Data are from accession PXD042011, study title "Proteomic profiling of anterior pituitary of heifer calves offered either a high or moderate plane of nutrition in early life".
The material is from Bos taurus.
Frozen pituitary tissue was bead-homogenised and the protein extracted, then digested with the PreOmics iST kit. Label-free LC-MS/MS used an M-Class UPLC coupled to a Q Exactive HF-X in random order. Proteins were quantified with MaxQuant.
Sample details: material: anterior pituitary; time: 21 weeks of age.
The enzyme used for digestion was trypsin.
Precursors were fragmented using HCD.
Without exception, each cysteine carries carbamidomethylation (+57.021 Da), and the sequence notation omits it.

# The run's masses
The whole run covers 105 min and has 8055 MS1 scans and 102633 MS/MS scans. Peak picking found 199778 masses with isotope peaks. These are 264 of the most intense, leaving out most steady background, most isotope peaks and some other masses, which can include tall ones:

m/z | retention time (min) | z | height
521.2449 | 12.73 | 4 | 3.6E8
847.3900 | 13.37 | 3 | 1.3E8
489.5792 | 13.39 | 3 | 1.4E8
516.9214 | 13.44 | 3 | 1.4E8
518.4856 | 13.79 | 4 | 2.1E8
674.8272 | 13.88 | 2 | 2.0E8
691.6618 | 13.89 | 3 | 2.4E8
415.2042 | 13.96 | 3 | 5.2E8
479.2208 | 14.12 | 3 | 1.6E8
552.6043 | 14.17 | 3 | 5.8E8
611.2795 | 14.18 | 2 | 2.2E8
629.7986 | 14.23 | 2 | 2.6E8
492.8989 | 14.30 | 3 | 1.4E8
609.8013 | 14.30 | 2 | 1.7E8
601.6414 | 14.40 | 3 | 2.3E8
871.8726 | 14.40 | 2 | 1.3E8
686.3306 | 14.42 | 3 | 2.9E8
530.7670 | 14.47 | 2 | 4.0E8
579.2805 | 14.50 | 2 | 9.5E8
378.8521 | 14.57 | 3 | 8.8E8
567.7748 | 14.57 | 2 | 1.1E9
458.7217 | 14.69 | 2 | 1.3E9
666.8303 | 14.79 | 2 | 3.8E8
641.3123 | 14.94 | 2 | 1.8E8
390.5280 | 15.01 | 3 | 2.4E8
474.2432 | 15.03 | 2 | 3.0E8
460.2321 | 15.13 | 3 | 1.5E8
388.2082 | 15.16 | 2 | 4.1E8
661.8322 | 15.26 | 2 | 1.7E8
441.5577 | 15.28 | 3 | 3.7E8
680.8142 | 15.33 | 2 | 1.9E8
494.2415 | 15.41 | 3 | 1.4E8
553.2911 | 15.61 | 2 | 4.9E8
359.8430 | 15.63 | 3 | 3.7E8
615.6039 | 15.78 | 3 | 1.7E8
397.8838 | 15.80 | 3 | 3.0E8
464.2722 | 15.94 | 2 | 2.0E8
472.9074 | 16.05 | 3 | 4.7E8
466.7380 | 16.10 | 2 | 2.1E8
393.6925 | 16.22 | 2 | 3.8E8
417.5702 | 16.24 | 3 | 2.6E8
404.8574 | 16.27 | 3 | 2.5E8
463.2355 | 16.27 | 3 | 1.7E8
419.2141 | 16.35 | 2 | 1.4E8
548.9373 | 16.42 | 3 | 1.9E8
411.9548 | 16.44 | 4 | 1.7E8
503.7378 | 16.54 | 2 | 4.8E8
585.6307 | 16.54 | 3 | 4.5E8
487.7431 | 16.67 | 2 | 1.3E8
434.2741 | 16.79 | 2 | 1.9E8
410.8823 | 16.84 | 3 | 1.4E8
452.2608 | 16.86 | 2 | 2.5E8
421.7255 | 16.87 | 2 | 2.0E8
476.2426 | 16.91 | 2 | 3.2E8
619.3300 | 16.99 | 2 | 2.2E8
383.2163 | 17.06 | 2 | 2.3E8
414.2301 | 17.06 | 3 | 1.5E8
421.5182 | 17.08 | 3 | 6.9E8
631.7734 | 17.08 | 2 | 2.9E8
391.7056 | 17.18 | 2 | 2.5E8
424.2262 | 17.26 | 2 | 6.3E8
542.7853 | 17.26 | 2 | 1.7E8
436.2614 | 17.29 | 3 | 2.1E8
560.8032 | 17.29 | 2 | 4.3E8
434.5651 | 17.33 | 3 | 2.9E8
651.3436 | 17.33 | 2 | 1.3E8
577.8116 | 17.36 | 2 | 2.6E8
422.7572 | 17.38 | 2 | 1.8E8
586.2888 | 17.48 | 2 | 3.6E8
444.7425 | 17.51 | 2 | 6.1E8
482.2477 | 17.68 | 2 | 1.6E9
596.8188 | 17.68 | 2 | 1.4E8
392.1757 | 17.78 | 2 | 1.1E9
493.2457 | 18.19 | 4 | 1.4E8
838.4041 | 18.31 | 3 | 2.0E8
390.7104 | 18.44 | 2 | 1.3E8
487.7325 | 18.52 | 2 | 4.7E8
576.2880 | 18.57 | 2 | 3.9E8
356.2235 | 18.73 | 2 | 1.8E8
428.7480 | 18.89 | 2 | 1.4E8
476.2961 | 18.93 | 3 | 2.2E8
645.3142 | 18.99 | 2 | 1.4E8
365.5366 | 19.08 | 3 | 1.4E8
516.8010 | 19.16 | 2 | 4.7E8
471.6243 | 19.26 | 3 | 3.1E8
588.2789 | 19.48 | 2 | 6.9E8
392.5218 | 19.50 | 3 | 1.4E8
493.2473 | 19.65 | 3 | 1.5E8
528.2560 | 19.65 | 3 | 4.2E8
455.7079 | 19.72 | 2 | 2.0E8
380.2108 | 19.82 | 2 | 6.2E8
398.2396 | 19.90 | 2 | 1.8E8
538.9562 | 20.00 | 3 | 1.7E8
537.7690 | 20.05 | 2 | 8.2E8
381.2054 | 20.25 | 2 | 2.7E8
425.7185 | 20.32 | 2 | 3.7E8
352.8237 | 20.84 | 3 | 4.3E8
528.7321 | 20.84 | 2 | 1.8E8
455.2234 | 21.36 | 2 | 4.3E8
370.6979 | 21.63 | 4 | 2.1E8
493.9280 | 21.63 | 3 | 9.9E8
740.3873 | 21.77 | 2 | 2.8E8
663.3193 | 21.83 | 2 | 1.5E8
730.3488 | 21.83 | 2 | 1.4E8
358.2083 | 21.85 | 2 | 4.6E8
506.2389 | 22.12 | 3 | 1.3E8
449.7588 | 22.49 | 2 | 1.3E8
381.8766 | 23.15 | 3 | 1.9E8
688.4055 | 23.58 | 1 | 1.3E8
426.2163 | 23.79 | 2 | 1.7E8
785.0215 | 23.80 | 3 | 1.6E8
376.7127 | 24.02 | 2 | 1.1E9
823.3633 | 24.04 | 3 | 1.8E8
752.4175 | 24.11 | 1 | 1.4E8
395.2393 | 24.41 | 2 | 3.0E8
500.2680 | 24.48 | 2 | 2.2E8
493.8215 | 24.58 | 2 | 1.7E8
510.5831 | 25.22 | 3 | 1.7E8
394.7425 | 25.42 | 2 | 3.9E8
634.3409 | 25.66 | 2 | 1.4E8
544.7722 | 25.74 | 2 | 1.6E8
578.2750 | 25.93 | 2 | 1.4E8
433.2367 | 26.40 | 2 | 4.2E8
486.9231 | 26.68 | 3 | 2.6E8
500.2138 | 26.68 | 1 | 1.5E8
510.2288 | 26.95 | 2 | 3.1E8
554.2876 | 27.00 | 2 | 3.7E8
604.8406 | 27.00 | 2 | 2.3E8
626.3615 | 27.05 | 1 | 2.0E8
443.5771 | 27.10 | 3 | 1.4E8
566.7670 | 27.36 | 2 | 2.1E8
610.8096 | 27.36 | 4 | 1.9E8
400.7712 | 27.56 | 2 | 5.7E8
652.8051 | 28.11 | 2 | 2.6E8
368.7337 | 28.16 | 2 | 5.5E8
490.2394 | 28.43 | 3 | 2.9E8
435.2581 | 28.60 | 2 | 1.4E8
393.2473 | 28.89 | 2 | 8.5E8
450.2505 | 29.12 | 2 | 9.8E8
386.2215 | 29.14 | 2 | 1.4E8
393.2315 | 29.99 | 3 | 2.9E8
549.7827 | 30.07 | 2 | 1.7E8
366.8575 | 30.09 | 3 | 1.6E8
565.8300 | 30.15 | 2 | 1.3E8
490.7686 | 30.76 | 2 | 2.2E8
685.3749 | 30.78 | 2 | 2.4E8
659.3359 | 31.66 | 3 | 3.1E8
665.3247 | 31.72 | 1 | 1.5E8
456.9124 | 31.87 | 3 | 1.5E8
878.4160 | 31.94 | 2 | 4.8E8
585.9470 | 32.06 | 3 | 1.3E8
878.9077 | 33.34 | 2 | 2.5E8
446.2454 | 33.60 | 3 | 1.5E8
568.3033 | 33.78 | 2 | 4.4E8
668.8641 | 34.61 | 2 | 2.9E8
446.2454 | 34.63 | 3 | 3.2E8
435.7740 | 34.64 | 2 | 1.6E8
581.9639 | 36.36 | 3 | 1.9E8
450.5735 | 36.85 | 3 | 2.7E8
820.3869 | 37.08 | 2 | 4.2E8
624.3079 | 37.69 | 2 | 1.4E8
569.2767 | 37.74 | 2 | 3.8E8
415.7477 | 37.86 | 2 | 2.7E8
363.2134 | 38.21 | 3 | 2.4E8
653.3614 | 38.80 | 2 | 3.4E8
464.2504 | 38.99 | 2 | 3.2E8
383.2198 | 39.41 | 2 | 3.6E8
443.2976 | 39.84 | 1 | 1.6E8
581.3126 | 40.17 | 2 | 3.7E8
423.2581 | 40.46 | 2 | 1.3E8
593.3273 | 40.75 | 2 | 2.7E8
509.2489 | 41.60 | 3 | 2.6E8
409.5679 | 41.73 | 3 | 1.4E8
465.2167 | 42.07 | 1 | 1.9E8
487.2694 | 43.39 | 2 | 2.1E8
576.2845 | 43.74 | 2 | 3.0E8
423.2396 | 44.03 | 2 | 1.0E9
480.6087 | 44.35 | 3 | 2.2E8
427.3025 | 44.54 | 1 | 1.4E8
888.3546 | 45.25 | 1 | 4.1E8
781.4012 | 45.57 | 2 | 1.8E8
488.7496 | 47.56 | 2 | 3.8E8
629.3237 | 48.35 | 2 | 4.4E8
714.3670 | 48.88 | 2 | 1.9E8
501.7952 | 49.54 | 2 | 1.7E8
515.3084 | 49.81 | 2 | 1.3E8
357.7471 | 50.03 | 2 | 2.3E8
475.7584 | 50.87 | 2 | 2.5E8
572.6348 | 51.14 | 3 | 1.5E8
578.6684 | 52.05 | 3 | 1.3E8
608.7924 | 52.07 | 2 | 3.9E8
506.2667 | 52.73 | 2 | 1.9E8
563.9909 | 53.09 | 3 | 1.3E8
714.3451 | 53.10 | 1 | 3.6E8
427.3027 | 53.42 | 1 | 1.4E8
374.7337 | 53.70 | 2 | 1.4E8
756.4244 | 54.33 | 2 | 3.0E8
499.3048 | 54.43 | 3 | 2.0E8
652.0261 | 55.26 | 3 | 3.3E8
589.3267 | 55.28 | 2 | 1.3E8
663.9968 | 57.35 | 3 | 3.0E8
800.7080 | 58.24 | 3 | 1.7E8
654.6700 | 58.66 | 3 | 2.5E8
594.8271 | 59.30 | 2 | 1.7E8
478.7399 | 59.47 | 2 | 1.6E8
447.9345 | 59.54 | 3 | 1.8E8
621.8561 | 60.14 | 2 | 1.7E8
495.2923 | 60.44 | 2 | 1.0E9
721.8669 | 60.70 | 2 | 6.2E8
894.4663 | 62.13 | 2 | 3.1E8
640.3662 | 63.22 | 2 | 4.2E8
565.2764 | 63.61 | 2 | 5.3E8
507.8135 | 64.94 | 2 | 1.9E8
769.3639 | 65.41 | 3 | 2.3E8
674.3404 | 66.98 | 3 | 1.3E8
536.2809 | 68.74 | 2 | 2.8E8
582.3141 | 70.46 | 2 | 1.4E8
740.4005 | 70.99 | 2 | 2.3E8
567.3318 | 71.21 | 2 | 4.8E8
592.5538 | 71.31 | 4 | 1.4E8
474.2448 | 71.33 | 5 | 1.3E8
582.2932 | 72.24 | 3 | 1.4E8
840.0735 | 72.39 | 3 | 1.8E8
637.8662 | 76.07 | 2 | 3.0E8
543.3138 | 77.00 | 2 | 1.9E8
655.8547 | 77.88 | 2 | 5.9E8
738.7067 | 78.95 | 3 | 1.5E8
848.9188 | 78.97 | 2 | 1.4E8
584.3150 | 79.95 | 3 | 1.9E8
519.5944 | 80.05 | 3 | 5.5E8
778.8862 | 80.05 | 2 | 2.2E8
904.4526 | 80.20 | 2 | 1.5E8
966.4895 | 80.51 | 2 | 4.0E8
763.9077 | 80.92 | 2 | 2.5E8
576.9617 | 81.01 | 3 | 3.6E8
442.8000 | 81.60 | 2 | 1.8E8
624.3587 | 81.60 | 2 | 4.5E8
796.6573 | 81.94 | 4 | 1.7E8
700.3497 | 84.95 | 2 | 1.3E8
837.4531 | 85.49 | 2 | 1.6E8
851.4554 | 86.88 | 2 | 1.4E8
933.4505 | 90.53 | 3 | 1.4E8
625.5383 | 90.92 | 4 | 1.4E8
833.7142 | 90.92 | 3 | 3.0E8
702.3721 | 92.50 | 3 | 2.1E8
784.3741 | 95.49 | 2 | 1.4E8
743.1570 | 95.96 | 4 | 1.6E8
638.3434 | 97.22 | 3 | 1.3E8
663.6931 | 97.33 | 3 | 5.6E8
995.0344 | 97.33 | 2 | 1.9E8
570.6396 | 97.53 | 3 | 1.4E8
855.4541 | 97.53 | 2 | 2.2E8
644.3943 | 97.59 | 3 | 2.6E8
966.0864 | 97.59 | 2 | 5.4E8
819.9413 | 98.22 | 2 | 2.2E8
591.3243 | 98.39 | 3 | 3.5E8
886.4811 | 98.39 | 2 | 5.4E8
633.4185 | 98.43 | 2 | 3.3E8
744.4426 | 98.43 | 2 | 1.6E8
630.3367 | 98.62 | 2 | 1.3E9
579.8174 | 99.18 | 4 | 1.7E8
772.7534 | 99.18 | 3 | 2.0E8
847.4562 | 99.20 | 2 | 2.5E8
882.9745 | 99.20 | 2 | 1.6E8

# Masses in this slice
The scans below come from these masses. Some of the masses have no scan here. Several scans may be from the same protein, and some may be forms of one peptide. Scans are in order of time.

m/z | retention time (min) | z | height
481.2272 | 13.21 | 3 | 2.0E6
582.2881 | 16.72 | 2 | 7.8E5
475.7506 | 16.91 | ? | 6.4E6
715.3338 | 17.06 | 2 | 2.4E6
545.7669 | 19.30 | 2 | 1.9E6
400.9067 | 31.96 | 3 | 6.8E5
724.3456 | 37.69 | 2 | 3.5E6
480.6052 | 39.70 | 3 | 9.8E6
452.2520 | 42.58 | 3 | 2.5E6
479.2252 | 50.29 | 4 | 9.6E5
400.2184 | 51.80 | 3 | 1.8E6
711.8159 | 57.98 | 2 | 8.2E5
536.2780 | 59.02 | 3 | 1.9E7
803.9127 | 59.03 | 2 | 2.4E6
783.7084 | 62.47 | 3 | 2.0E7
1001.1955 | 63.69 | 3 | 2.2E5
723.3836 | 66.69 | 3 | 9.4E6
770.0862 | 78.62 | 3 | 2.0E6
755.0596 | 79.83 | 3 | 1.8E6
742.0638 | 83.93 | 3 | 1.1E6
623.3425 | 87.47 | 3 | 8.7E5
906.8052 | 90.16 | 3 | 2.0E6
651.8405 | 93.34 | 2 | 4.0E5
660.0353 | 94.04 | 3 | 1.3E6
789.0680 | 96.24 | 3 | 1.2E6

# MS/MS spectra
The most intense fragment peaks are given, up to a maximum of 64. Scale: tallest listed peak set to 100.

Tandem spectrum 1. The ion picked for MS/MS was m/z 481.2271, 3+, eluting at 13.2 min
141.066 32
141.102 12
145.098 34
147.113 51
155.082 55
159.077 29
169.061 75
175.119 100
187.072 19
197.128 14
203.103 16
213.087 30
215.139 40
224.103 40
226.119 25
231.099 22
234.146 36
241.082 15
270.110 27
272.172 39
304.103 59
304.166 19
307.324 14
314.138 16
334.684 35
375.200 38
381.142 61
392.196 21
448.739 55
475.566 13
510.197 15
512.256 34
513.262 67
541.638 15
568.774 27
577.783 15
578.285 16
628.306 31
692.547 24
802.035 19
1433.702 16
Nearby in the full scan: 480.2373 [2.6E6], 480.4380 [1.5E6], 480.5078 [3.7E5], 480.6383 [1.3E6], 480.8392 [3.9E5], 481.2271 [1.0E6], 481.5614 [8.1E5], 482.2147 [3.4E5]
Assigned peaks:
175.119 y1 +R
304.166 y2 +E
375.200 y3 +A
512.256 y4 +H
334.684 y5^2 +R
392.196 y6^2 +D
448.739 y7^2 +I
513.262 y8^2 +E
577.783 y9^2 +E
628.306 y10^2 +T
187.072 b2 +EG
568.774 y9-H2O^2
169.061 b2-H2O
270.110 b3-H2O
159.077 a2
203.103 internal TE-CO
213.087 internal TE-H2O
231.099 internal TE
578.285 y9^2 13C
Top candidate: EGTEEIDRHAER
Match probability: 0.99
Lower-ranked matches: none in contention
Protein: Pre-mRNA-splicing factor 38B (PRPF38B, G3N166)

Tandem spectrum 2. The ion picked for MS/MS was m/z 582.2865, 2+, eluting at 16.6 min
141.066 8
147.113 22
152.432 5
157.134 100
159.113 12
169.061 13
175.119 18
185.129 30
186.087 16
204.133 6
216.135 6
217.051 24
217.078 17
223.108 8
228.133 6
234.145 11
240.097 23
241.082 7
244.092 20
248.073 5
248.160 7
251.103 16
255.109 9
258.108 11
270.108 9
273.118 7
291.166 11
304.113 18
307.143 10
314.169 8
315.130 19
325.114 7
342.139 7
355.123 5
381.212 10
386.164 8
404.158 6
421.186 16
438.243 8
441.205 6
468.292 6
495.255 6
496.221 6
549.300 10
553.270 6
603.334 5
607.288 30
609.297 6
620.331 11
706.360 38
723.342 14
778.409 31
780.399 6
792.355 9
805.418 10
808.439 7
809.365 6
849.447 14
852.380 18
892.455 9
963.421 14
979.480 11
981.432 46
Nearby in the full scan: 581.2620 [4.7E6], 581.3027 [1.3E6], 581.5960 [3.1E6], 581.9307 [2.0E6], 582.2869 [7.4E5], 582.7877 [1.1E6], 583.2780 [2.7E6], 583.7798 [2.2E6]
Assigned peaks:
175.119 y1 +R
549.300 y5
620.331 y6 +A
778.409 y8 +AS
849.447 y9 +A
244.092 b3 +GAD
315.130 b4 +A
386.164 b5 +A
Top candidate: GADAAASASSLSR
Match probability: 0.99
Lower-ranked matches: none in contention
Protein: D-ribitol-5-phosphate cytidylyltransferase (CRPPA, E1BCH6)
Apparently also in the isolation window: AIEENNNFSK (2+, m/z 583.28): y1 147.113, b2 185.129, y2 234.145, b3 314.169, y3 381.212, y4 495.255, y5 609.297, y6 723.342, y8 981.432

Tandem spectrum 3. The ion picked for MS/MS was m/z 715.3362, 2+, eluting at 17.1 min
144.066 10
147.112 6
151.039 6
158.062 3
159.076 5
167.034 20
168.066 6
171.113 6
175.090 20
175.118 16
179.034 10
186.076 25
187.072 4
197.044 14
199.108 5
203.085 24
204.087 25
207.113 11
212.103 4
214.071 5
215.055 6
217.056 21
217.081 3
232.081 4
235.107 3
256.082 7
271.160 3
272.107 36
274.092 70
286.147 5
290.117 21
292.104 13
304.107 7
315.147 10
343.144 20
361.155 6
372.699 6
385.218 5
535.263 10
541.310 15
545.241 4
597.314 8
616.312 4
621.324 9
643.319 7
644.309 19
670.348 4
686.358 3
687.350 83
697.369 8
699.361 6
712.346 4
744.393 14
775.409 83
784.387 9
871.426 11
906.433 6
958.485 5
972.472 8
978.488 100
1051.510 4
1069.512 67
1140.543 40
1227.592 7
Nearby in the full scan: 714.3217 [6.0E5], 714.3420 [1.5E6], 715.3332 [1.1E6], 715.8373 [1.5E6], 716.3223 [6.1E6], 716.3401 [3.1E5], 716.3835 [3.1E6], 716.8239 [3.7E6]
Assigned peaks:
147.112 y1 +K
621.324 y6
784.387 y7 +Y
871.426 y8 +S
972.472 y9 +T
1069.512 y10 +P
535.263 y10^2
1140.543 y11 +A
1227.592 y12 +S
203.085 b2 +MA
290.117 b3 +S
361.155 b4 +A
1051.510 y10-H2O
272.107 b3-H2O
343.144 b4-H2O
175.090 a2
Top candidate: MASAPTSYGNTTTK
Match probability: 0.99
Lower-ranked matches: none in contention
Protein: Sec1 family domain-containing protein 1 (SCFD1, A0AAA9SSF0)

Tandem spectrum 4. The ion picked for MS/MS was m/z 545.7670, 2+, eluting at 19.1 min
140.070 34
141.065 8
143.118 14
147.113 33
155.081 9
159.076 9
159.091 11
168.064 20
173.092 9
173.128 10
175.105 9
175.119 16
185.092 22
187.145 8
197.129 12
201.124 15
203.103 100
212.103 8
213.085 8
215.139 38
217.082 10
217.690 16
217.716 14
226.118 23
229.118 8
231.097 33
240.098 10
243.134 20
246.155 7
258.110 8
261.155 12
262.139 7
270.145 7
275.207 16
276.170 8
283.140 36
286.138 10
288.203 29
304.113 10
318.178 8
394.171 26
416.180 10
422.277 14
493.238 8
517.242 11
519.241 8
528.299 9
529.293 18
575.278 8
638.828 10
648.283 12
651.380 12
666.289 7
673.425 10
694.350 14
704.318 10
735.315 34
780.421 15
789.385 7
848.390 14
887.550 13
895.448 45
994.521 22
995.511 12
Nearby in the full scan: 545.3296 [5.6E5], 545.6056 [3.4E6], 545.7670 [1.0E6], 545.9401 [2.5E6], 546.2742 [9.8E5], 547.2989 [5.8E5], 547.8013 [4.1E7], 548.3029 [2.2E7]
Assigned peaks:
147.113 y1 +K
261.155 y2 +N
519.241 y4 +EE
648.283 y5 +E
735.315 y6 +S
243.134 b2 +EL
215.139 a2
Top candidate: ELLSEEENK
Match probability: 0.99
Lower-ranked matches: none in contention
Protein: SAFB-like transcription modulator (SLTM, A0A3Q1NB02)
Apparently also in the isolation window: TEQGPQVDETQFKK (3+, m/z 545.61): b2 231.097, y2 275.207, b4 416.180, y3 422.277, y5 651.380, y6 780.421, y7 895.448, y8 994.521

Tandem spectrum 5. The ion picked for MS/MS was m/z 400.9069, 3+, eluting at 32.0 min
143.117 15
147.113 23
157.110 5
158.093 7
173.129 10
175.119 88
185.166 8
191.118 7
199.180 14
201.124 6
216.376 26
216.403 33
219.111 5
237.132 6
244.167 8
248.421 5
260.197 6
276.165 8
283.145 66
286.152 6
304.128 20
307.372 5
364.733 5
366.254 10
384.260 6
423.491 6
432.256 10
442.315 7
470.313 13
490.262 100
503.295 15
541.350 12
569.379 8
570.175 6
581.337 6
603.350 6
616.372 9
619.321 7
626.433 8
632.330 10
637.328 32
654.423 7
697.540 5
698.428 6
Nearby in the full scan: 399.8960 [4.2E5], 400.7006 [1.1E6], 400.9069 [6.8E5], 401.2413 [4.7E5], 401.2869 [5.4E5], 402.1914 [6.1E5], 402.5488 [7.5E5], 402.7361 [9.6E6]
Assigned peaks:
175.119 y1 +R
276.165 y2 +T
432.256 y4 +GV
503.295 y5 +A
632.330 y6 +E
470.313 b4
569.379 b5 +V
698.428 b6 +E
157.110 y1-H2O
158.093 y1-NH3
442.315 a4
Top candidate: RISLVEAGVTR
Match probability: 0.99
Lower-ranked matches: none in contention
Protein: D-ribitol-5-phosphate cytidylyltransferase (CRPPA, E1BCH6)

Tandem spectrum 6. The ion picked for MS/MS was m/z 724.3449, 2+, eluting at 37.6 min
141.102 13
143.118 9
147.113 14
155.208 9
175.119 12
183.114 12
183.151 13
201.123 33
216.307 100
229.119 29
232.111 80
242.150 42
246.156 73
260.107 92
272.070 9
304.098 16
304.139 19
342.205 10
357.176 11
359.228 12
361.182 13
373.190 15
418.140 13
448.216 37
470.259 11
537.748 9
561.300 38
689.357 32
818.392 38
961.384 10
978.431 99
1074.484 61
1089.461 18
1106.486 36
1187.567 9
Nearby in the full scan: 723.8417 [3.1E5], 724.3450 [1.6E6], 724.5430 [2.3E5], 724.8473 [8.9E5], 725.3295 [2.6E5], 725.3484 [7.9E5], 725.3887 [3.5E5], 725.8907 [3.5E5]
Assigned peaks:
175.119 y1 +R
246.156 y2 +A
361.182 y3 +D
448.216 y4 +S
561.300 y5 +L
689.357 y6 +Q
818.392 y7 +E
978.431 y8 +C
1106.486 y9 +Q
229.119 b2 +LD
342.205 b3 +I
470.259 b4 +Q
1089.461 y9-NH3
201.123 a2
242.150 internal IQ
357.176 internal DIQ
418.140 internal QCE
Top candidate: LDIQCEQLSDAR
Match probability: 0.99
Lower-ranked matches: none in contention
Protein: Ribonuclease inhibitor (RNH1, A0AAA9SSX1)

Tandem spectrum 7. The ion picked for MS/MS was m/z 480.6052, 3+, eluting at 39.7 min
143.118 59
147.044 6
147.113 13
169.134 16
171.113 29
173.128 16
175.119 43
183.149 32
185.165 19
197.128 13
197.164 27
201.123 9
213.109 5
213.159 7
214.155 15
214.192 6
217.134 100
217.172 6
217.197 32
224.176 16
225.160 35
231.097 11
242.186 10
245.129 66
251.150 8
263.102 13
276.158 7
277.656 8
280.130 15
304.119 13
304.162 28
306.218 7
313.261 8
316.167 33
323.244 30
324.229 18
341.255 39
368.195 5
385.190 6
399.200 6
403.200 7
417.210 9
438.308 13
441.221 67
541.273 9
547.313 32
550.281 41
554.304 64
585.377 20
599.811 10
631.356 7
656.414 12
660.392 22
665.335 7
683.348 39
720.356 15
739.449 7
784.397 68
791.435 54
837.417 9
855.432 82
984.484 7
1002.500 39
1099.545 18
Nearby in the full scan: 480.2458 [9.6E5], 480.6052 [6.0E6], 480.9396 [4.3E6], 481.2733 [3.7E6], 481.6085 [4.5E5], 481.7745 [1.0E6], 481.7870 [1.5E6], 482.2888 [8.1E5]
Assigned peaks:
175.119 y1 +R
304.162 y2 +E
441.221 y3 +H
554.304 y4 +L
277.656 y4^2
683.348 y5 +E
784.397 y6 +T
855.432 y7 +A
1002.500 y8 +F
1099.545 y9 +P
550.281 y9^2
599.811 y10^2 +V
242.186 b2 +KL
341.255 b3 +V
438.308 b4 +P
585.377 b5 +F
656.414 b6 +A
665.335 y5-H2O
837.417 y7-H2O
984.484 y8-H2O
541.273 y9-H2O^2
224.176 b2-H2O
225.160 b2-NH3
323.244 b3-H2O
324.229 b3-NH3
739.449 b7-H2O
214.192 a2
313.261 a3
169.134 internal VP-CO
185.165 internal LV-CO
197.128 internal VP
213.159 internal LV
217.134 internal PF-CO
231.097 internal TE
245.129 internal PF
251.150 internal LH
316.167 internal PFA
Top candidate: KLVPFATELHER
Match probability: 0.99
Lower-ranked matches: none in contention
Protein: Apolipoprotein A-IV (APOA4, Q32PJ2)

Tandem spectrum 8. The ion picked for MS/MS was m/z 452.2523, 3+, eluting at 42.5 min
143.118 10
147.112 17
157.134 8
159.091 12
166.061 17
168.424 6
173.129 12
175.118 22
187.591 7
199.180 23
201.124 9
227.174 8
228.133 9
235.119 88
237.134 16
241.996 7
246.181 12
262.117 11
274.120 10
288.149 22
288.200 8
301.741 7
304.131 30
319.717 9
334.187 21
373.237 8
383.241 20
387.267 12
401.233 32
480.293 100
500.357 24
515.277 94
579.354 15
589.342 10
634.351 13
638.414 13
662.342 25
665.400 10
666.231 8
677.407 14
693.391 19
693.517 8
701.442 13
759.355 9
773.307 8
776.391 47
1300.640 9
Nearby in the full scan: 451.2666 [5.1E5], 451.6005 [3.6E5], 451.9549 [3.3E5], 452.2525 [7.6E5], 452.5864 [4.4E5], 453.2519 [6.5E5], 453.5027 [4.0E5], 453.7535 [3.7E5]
Assigned peaks:
147.112 y1 +K
246.181 y2 +V
383.241 y3 +H
480.293 y4 +P
579.354 y5 +V
288.149 b2 +RM
401.233 b3 +L
201.124 b3^2
515.277 b4 +N
662.342 b5 +F
776.391 b6 +N
759.355 b6-NH3
373.237 a3
634.351 a5
228.133 internal LN
235.119 internal PH
237.134 internal HV
262.117 internal NF
334.187 internal VPH
Top candidate: RMLNFNVPHVK
Match probability: 0.99
Lower-ranked matches: none in contention
Protein: Sec1 family domain-containing protein 1 (SCFD1, A0AAA9SSF0)

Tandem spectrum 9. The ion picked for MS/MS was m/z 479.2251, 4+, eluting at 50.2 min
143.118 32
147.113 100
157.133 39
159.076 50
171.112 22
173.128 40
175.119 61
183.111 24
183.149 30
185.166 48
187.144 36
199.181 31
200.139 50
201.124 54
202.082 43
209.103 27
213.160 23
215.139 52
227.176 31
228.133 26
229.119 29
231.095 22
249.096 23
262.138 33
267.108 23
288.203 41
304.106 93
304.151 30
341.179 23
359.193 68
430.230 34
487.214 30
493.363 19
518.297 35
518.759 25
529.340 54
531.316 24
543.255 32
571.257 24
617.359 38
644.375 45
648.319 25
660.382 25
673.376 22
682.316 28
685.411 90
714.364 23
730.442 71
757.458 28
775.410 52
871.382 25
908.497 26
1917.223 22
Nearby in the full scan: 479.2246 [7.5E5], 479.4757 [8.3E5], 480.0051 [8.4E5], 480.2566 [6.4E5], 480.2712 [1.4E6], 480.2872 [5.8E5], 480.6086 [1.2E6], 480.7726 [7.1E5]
Assigned peaks:
147.113 y1 +K
262.138 y2 +D
359.193 y3 +P
430.230 y4 +A
682.316 y6 +DH
267.108 b2 +HE
543.255 b9^2
341.179 y3-H2O
571.257 y10-NH3^2
249.096 b2-H2O
Top candidate: HERDAFDTLFDHAPDK
Match probability: 0.99
Lower-ranked matches: none in contention
Protein: Parvin alpha (PARVA, A0AAA9SJN2)

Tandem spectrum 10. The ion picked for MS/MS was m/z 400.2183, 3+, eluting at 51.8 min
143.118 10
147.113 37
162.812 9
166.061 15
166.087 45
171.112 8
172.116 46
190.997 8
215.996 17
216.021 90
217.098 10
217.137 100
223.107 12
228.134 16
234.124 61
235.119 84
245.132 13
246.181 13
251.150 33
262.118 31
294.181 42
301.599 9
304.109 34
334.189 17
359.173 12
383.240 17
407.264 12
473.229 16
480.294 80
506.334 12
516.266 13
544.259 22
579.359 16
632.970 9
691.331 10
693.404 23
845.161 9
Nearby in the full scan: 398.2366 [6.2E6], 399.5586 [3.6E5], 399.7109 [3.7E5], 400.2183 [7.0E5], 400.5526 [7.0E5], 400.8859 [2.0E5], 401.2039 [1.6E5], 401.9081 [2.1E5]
Relative to scan 8, this peptide measures about 156.10 Da lighter. The peaks in common include scan 8's y1, y2, y3, y4 and y5. Moved by the same mass: that scan's b3 to 245.132 (b2 here), b4 to 359.173 (b3 here).
Assigned peaks:
147.113 y1 +K
246.181 y2 +V
383.240 y3 +H
480.294 y4 +P
579.359 y5 +V
693.404 y6 +N
245.132 b2 +ML
359.173 b3 +N
217.137 a2
334.189 internal VPH
Top candidate: MLNFNVPHVK
Match probability: 0.99
Lower-ranked matches: none in contention
Protein: Sec1 family domain-containing protein 1 (SCFD1, A0AAA9SSF0)
Apparently also in the isolation window: MRGQAFVIFK (3+, m/z 399.56): y2 294.181, y3 407.264, b4 473.229, y4 506.334, b6 691.331

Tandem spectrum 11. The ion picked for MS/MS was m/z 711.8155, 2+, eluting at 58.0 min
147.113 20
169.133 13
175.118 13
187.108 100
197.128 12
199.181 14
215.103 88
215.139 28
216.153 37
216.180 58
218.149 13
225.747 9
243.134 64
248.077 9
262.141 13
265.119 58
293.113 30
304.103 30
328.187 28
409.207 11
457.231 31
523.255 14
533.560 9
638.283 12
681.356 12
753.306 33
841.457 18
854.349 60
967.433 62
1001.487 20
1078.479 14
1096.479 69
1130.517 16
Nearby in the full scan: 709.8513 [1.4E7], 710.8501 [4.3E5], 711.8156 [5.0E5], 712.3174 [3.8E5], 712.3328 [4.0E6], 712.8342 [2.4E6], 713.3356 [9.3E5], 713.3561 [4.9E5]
Assigned peaks:
147.113 y1 +K
218.149 y2 +A
841.457 y7
1001.487 y8 +C
1130.517 y9 +E
293.113 b2 +YE
265.119 a2
Top candidate: YEECSFEFIAK
Match probability: 0.99
Lower-ranked matches: none in contention
Protein: CD59 glycoprotein (CD59, Q32PA1)

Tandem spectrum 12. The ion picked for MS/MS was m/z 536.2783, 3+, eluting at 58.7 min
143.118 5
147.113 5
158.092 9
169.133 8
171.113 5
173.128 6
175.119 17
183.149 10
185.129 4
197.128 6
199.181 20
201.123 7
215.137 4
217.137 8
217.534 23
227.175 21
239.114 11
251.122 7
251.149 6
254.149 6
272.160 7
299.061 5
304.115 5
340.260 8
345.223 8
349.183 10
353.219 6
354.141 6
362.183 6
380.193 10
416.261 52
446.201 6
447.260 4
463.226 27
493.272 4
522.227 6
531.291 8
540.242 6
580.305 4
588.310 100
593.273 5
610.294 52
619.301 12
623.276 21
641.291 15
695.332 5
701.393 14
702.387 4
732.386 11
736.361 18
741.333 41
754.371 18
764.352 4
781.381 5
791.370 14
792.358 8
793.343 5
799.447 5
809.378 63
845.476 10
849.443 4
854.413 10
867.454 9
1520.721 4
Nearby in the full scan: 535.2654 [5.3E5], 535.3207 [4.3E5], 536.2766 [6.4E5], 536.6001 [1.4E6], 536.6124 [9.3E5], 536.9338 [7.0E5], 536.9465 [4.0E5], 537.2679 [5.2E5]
Assigned peaks:
175.119 y1 +R
345.223 y3 +GL
416.261 y4 +A
531.291 y5 +D
588.310 y6 +G
701.393 y7 +L
380.193 b3 +ELH
493.272 b4 +L
580.305 b5 +S
695.332 b6 +D
809.378 b7 +N
158.092 y1-NH3
362.183 b3-H2O
791.370 b7-H2O
792.358 b7-NH3
215.137 a2
781.381 a7
Top candidate: ELHLSDNPLGDAGLR
Match probability: 0.99
Lower-ranked matches: none in contention
Protein: Ribonuclease inhibitor (RNH1, A0AAA9SSX1)
Apparently also in the isolation window: THDSVTILMFNSSR (3+, m/z 536.60): b2 239.114, y3 349.183, b3 354.141, y4 463.226, b5 540.242, y5 610.294, b6 641.291, y6 741.333, b7 754.371, y7 854.413, b8 867.454

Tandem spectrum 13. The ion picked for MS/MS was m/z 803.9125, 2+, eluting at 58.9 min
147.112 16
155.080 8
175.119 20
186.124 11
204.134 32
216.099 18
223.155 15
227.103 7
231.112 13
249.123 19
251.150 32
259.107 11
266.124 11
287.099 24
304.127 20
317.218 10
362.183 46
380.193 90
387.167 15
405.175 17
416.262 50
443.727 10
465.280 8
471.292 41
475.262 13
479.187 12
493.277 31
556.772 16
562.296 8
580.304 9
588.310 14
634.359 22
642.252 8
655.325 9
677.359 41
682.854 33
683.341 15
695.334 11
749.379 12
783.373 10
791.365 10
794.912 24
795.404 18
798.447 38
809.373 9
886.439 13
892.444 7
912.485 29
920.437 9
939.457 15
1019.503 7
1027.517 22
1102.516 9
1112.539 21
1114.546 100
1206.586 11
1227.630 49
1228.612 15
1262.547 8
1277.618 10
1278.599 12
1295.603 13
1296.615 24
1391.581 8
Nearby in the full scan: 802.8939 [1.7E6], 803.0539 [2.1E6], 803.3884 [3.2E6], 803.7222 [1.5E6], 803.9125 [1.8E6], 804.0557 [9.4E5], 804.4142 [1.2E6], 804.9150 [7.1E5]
The same neutral mass as scan 12, in a different charge state and at about the same time. Recurring here: that scan's b3, b4, b5, b6, b7, y1, y4 and y6.
Assigned peaks:
175.119 y1 +R
416.262 y4 +AGL
588.310 y6 +GD
798.447 y8 +PL
912.485 y9 +N
1027.517 y10 +D
1114.546 y11 +S
1227.630 y12 +L
682.854 y13^2 +H
380.193 b3 +ELH
493.277 b4 +L
580.304 b5 +S
695.334 b6 +D
809.373 b7 +N
1019.503 b9 +PL
362.183 b3-H2O
475.262 b4-H2O
562.296 b5-H2O
791.365 b7-H2O
465.280 a4
794.912 prec-H2O^2
795.404 prec-NH3^2
223.155 internal LH-CO
251.150 internal LH
Top candidate: ELHLSDNPLGDAGLR
Match probability: 0.99
Lower-ranked matches: none in contention
Protein: Ribonuclease inhibitor (RNH1, A0AAA9SSX1)
Apparently also in the isolation window: SQECYFDPELYR (2+, m/z 803.85): b2 216.099, y5 677.359, y7 939.457, y8 1102.516, y9 1262.547

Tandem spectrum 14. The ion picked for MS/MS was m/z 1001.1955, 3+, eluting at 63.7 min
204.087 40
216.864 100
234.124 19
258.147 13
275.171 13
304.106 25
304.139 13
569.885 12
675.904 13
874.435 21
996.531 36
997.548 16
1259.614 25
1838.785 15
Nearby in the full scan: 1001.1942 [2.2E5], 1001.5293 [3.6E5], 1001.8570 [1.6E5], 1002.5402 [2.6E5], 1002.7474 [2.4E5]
Assigned peaks:
275.171 y2 +QK
874.435 y8
1259.614 y12
996.531 b9
258.147 y2-NH3
Top candidate: AEELRQGLVPLVNSVHGSQLGNAEDLQK
Match probability: 0.60
Lower-ranked matches: other, 0.40
Protein: Apolipoprotein A-IV (APOA4, Q32PJ2), if the peptide is right

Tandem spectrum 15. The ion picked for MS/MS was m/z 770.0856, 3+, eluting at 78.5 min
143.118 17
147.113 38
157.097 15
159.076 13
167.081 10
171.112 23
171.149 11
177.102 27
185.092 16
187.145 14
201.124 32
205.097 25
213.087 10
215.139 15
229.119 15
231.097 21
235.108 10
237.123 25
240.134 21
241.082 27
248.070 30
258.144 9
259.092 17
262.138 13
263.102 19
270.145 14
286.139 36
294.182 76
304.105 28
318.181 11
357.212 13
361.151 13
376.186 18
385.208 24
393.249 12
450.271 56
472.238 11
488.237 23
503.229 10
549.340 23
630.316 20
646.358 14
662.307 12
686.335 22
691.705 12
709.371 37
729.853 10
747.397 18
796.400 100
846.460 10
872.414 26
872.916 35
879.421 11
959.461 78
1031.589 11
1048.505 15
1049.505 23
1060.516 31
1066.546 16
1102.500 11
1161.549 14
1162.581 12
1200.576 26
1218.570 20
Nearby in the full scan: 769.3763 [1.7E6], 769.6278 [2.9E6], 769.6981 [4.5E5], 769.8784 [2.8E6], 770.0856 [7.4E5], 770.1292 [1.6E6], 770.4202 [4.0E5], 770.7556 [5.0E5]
Assigned peaks:
147.113 y1 +K
646.358 y8
747.397 y9 +T
846.460 y10 +V
248.070 b2 +SC
361.151 b3 +L
503.229 b5 +AA
357.212 y4-NH3
258.144 y6-NH3^2
1162.581 b11-NH3
Top candidate: SCLAAGLLQHQVAIVTGGGTGIGK
Match probability: 0.90
Lower-ranked matches: none in contention
Protein: Peroxisomal trans-2-enoyl-CoA reductase (PECR, A0AAA9TJG9)

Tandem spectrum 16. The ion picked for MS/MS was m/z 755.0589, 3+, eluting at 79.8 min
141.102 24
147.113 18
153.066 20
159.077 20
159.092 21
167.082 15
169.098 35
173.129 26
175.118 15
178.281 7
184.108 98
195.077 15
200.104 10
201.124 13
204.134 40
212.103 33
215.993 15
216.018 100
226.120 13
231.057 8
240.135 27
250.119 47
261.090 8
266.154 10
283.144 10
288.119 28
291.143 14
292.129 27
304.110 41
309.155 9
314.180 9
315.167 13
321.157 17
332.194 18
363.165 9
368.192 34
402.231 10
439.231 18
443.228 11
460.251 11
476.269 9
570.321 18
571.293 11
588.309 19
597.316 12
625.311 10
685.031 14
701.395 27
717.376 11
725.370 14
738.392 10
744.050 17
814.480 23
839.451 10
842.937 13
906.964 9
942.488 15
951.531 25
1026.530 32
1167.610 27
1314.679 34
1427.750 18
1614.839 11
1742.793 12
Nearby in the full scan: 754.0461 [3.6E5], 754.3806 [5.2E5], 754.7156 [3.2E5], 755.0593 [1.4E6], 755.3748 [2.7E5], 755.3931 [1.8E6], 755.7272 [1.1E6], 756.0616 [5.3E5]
Assigned peaks:
147.113 y1 +K
204.134 y2 +G
332.194 y3 +Q
460.251 y4 +Q
588.309 y5 +Q
701.395 y6 +I
814.480 y7 +L
951.531 y8 +H
476.269 y8^2
1167.610 y10 +TD
1314.679 y11 +F
1427.750 y12 +L
842.937 y14^2 +AW
906.964 y15^2 +Q
942.488 y16^2 +A
1026.530 y18^2 +PA
212.103 b2 +NP
309.155 b3 +P
314.180 y3-H2O
315.167 y3-NH3
443.228 y4-NH3
571.293 y5-NH3
195.077 b2-NH3
291.143 b3-H2O
292.129 b3-NH3
363.165 b4-NH3
184.108 a2
141.102 internal PA-CO
169.098 internal PA
200.104 internal AQ
240.135 internal PAA
368.192 internal PAAQ
439.231 internal PAAQA
625.311 internal PAAQAW
159.092 imm(W)
Top candidate: NPPAAQAWLFTDHLIQQQGK
Match probability: 0.99
Lower-ranked matches: none in contention
Protein: Polypeptide N-acetylgalactosaminyltransferase (GALNT16, A6QLD9)

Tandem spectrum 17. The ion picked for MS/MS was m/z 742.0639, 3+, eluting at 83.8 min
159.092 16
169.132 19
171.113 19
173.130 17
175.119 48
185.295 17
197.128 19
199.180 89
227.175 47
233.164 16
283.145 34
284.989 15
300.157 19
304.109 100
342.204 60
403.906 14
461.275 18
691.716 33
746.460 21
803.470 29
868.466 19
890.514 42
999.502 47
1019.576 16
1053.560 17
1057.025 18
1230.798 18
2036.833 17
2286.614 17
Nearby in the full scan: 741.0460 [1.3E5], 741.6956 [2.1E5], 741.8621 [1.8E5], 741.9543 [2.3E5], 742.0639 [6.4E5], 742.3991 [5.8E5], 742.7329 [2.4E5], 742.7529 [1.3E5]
Assigned peaks:
175.119 y1 +R
746.460 y6
803.470 y7 +G
890.514 y8 +S
1053.560 y9 +Y
868.466 y15^2
999.502 y17^2 +DF
227.175 b2 +IL
342.204 b3 +D
199.180 a2
Top candidate: ILDFPARQETYSGPTLFLR
Match probability: 0.90
Lower-ranked matches: none in contention
Protein: sn-1-specific diacylglycerol lipase ABHD11 (ABHD11, Q3SZ73)

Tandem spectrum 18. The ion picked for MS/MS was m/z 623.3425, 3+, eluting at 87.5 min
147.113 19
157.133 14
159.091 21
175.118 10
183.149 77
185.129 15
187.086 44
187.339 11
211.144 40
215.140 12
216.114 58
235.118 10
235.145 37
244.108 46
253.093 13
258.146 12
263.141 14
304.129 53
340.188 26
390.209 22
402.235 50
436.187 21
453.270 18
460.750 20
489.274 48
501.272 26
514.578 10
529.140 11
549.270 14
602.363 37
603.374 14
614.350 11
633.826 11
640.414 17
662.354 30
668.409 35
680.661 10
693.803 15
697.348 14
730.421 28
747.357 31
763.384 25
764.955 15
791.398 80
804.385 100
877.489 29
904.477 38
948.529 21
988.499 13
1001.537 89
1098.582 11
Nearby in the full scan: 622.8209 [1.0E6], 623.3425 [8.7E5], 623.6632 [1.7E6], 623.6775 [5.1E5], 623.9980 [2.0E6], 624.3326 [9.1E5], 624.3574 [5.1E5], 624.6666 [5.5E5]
Assigned peaks:
175.118 y1 +R
390.209 y4 +SAG
489.274 y5 +V
602.363 y6 +L
730.421 y7 +Q
877.489 y8 +F
948.529 y9 +A
668.409 b6
460.750 b8^2 +HD
633.826 b11^2 +AFQ
640.414 a6
Top candidate: DRLGLIHDAFQLVSAGR
Match probability: 0.99
Lower-ranked matches: none in contention
Protein: Endoplasmic reticulum aminopeptidase 2 (ERAP2, A6QPT7)
Apparently also in the isolation window: GWPLELICEK (2+, m/z 622.82): y1 147.113, b2 244.108, y3 436.187, y4 549.270, y5 662.354, y6 791.398, y7 904.477, y8 1001.537

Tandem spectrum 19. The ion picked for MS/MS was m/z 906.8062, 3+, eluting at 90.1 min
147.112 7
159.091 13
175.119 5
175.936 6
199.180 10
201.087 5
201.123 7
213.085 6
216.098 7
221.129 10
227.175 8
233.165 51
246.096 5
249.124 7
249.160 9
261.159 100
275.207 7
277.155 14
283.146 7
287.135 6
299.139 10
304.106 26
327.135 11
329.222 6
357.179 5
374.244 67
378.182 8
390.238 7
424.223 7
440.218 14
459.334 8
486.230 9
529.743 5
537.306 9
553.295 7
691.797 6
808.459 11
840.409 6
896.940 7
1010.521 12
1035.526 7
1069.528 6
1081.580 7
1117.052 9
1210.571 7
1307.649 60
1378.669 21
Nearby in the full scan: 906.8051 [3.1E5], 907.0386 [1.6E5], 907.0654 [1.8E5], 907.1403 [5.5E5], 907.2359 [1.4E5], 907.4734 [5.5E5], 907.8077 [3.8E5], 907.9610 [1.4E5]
Assigned peaks:
147.112 y1 +K
275.207 y2 +K
808.459 y6
1210.571 y10
1307.649 y11 +P
1378.669 y12 +A
896.940 y16^2
261.159 b2 +LF
374.244 b3 +L
233.165 a2
199.180 internal LI-CO
201.087 internal EA
201.123 internal IS
227.175 internal LI
249.160 internal IY-CO
277.155 internal IY
287.135 internal SAQ
299.139 internal YY-CO
327.135 internal YY
390.238 internal LIY
440.218 internal IYY
537.306 internal FLIY
Top candidate: LFLIYYISAQQAPSEADLEQYKK
Match probability: 0.90
Lower-ranked matches: none in contention
Protein: Sec1 family domain-containing protein 1 (SCFD1, A0AAA9SSF0)

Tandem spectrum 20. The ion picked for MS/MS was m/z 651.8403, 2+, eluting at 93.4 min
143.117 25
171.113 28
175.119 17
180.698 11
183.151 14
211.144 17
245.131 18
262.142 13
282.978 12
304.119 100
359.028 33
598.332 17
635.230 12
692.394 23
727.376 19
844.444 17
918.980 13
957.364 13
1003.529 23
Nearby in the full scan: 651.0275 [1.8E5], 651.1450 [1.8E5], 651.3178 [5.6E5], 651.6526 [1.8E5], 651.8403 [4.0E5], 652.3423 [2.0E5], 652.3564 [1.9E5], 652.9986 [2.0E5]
Assigned peaks:
175.119 y1 +R
598.332 y4 +LFY
727.376 y5 +E
1003.529 y7 +YL
171.113 b2 +GL
143.117 a2
Top candidate: GLEYLELFYR
Match probability: 0.99
Lower-ranked matches: none in contention
Protein: Endoplasmic reticulum aminopeptidase 2 (ERAP2, A6QPT7)

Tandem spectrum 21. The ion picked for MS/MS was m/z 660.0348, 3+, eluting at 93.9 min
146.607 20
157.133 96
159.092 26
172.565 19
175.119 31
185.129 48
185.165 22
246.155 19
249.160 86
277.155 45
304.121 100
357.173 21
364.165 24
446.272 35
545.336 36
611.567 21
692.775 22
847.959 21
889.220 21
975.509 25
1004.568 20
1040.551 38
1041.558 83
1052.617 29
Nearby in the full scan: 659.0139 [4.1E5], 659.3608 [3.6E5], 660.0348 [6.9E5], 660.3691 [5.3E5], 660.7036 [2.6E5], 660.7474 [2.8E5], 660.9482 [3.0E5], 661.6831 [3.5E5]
Assigned peaks:
175.119 y1 +R
446.272 y4 +IAS
545.336 y5 +V
975.509 y9
847.959 y15^2
185.129 b2 +AI
157.133 a2
Top candidate: AIVNELLHLGCNVVIASR
Match probability: 0.90
Lower-ranked matches: none in contention
Protein: Peroxisomal trans-2-enoyl-CoA reductase (PECR, A0AAA9TJG9)

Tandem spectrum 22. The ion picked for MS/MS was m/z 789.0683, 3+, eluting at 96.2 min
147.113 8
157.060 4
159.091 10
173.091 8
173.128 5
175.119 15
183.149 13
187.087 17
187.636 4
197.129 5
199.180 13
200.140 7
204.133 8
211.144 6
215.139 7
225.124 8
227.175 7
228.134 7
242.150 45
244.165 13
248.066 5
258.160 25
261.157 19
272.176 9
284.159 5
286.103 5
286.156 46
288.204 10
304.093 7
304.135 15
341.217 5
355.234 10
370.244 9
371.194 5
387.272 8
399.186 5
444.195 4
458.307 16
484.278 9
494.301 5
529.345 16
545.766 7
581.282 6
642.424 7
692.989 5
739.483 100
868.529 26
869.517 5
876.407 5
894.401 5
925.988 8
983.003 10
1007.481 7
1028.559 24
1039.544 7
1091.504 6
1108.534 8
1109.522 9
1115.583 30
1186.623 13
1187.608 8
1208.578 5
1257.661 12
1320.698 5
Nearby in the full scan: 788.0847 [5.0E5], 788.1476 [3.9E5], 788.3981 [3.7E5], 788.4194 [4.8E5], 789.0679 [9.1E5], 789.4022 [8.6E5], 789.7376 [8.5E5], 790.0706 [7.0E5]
Assigned peaks:
175.119 y1 +R
288.204 y2 +L
387.272 y3 +V
458.307 y4 +A
529.345 y5 +A
642.424 y6 +L
739.483 y7 +P
370.244 y7^2
868.529 y8 +E
1028.559 y9 +C
1115.583 y10 +S
1186.623 y11 +A
1257.661 y12 +A
242.150 b2 +LQ
355.234 b3 +L
484.278 b4 +E
894.401 b7 +YCS
1007.481 b8 +L
1108.534 b9 +T
225.124 b2-NH3
1091.504 b9-NH3
173.091 internal TA
183.149 internal PL-CO
197.129 internal LT-H2O
211.144 internal PL
215.139 internal LT
371.194 internal QLE
Top candidate: LQLEYCSLTAASCEPLAAVLR
Match probability: 0.99
Lower-ranked matches: none in contention
Protein: Ribonuclease inhibitor (RNH1, A0AAA9SSX1)

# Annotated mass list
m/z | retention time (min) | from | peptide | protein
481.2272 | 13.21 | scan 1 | EGTEEIDRHAER | PRPF38B
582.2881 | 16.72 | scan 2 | GADAAASASSLSR | CRPPA
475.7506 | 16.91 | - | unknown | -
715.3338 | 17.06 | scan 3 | MASAPTSYGNTTTK | SCFD1
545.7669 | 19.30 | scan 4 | ELLSEEENK | SLTM
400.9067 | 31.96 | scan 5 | RISLVEAGVTR | CRPPA
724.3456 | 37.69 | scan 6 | LDIQCEQLSDAR | RNH1
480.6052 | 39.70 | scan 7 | KLVPFATELHER | APOA4
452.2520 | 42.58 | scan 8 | RMLNFNVPHVK | SCFD1
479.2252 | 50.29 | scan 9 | HERDAFDTLFDHAPDK | PARVA
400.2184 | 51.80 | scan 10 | MLNFNVPHVK | SCFD1
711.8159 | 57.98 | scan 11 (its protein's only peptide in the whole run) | YEECSFEFIAK | CD59 (rests on one peptide)
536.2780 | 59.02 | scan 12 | ELHLSDNPLGDAGLR | RNH1
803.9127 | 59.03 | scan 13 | ELHLSDNPLGDAGLR | RNH1
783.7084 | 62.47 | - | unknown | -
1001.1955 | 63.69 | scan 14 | AEELRQGLVPLVNSVHGSQLGNAEDLQK (uncertain) | APOA4, if the peptide is right
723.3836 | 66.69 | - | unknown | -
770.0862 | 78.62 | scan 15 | SCLAAGLLQHQVAIVTGGGTGIGK | PECR
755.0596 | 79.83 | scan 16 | NPPAAQAWLFTDHLIQQQGK | GALNT16
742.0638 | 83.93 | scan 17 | ILDFPARQETYSGPTLFLR | ABHD11
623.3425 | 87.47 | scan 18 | DRLGLIHDAFQLVSAGR | ERAP2
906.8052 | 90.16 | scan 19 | LFLIYYISAQQAPSEADLEQYKK | SCFD1
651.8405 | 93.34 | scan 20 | GLEYLELFYR | ERAP2
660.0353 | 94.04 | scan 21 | AIVNELLHLGCNVVIASR | PECR
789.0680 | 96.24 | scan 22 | LQLEYCSLTAASCEPLAAVLR | RNH1

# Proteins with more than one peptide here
- Scans 2 and 5: 2 peptides of D-ribitol-5-phosphate cytidylyltransferase (CRPPA, E1BCH6). These scans cover residues 23-35 and 116-126 of its 445 residues.
- Scans 3, 8, 10 and 19: 4 peptides of Sec1 family domain-containing protein 1 (SCFD1, A0AAA9SSF0). These scans cover residues 24-34, 455-477 and 501-514 of its 641 residues.
- Scans 6, 12, 13 and 22: 3 peptides of Ribonuclease inhibitor (RNH1, A0AAA9SSX1). These scans cover residues 77-88, 186-200 and 216-236 of its 530 residues.
- Scans 15 and 21: 2 peptides of Peroxisomal trans-2-enoyl-CoA reductase (PECR, A0AAA9TJG9). These scans cover residues 11-52 of its 325 residues.
- Scans 18 and 20: 2 peptides of Endoplasmic reticulum aminopeptidase 2 (ERAP2, A6QPT7). These scans cover residues 652-668 and 693-702 of its 954 residues.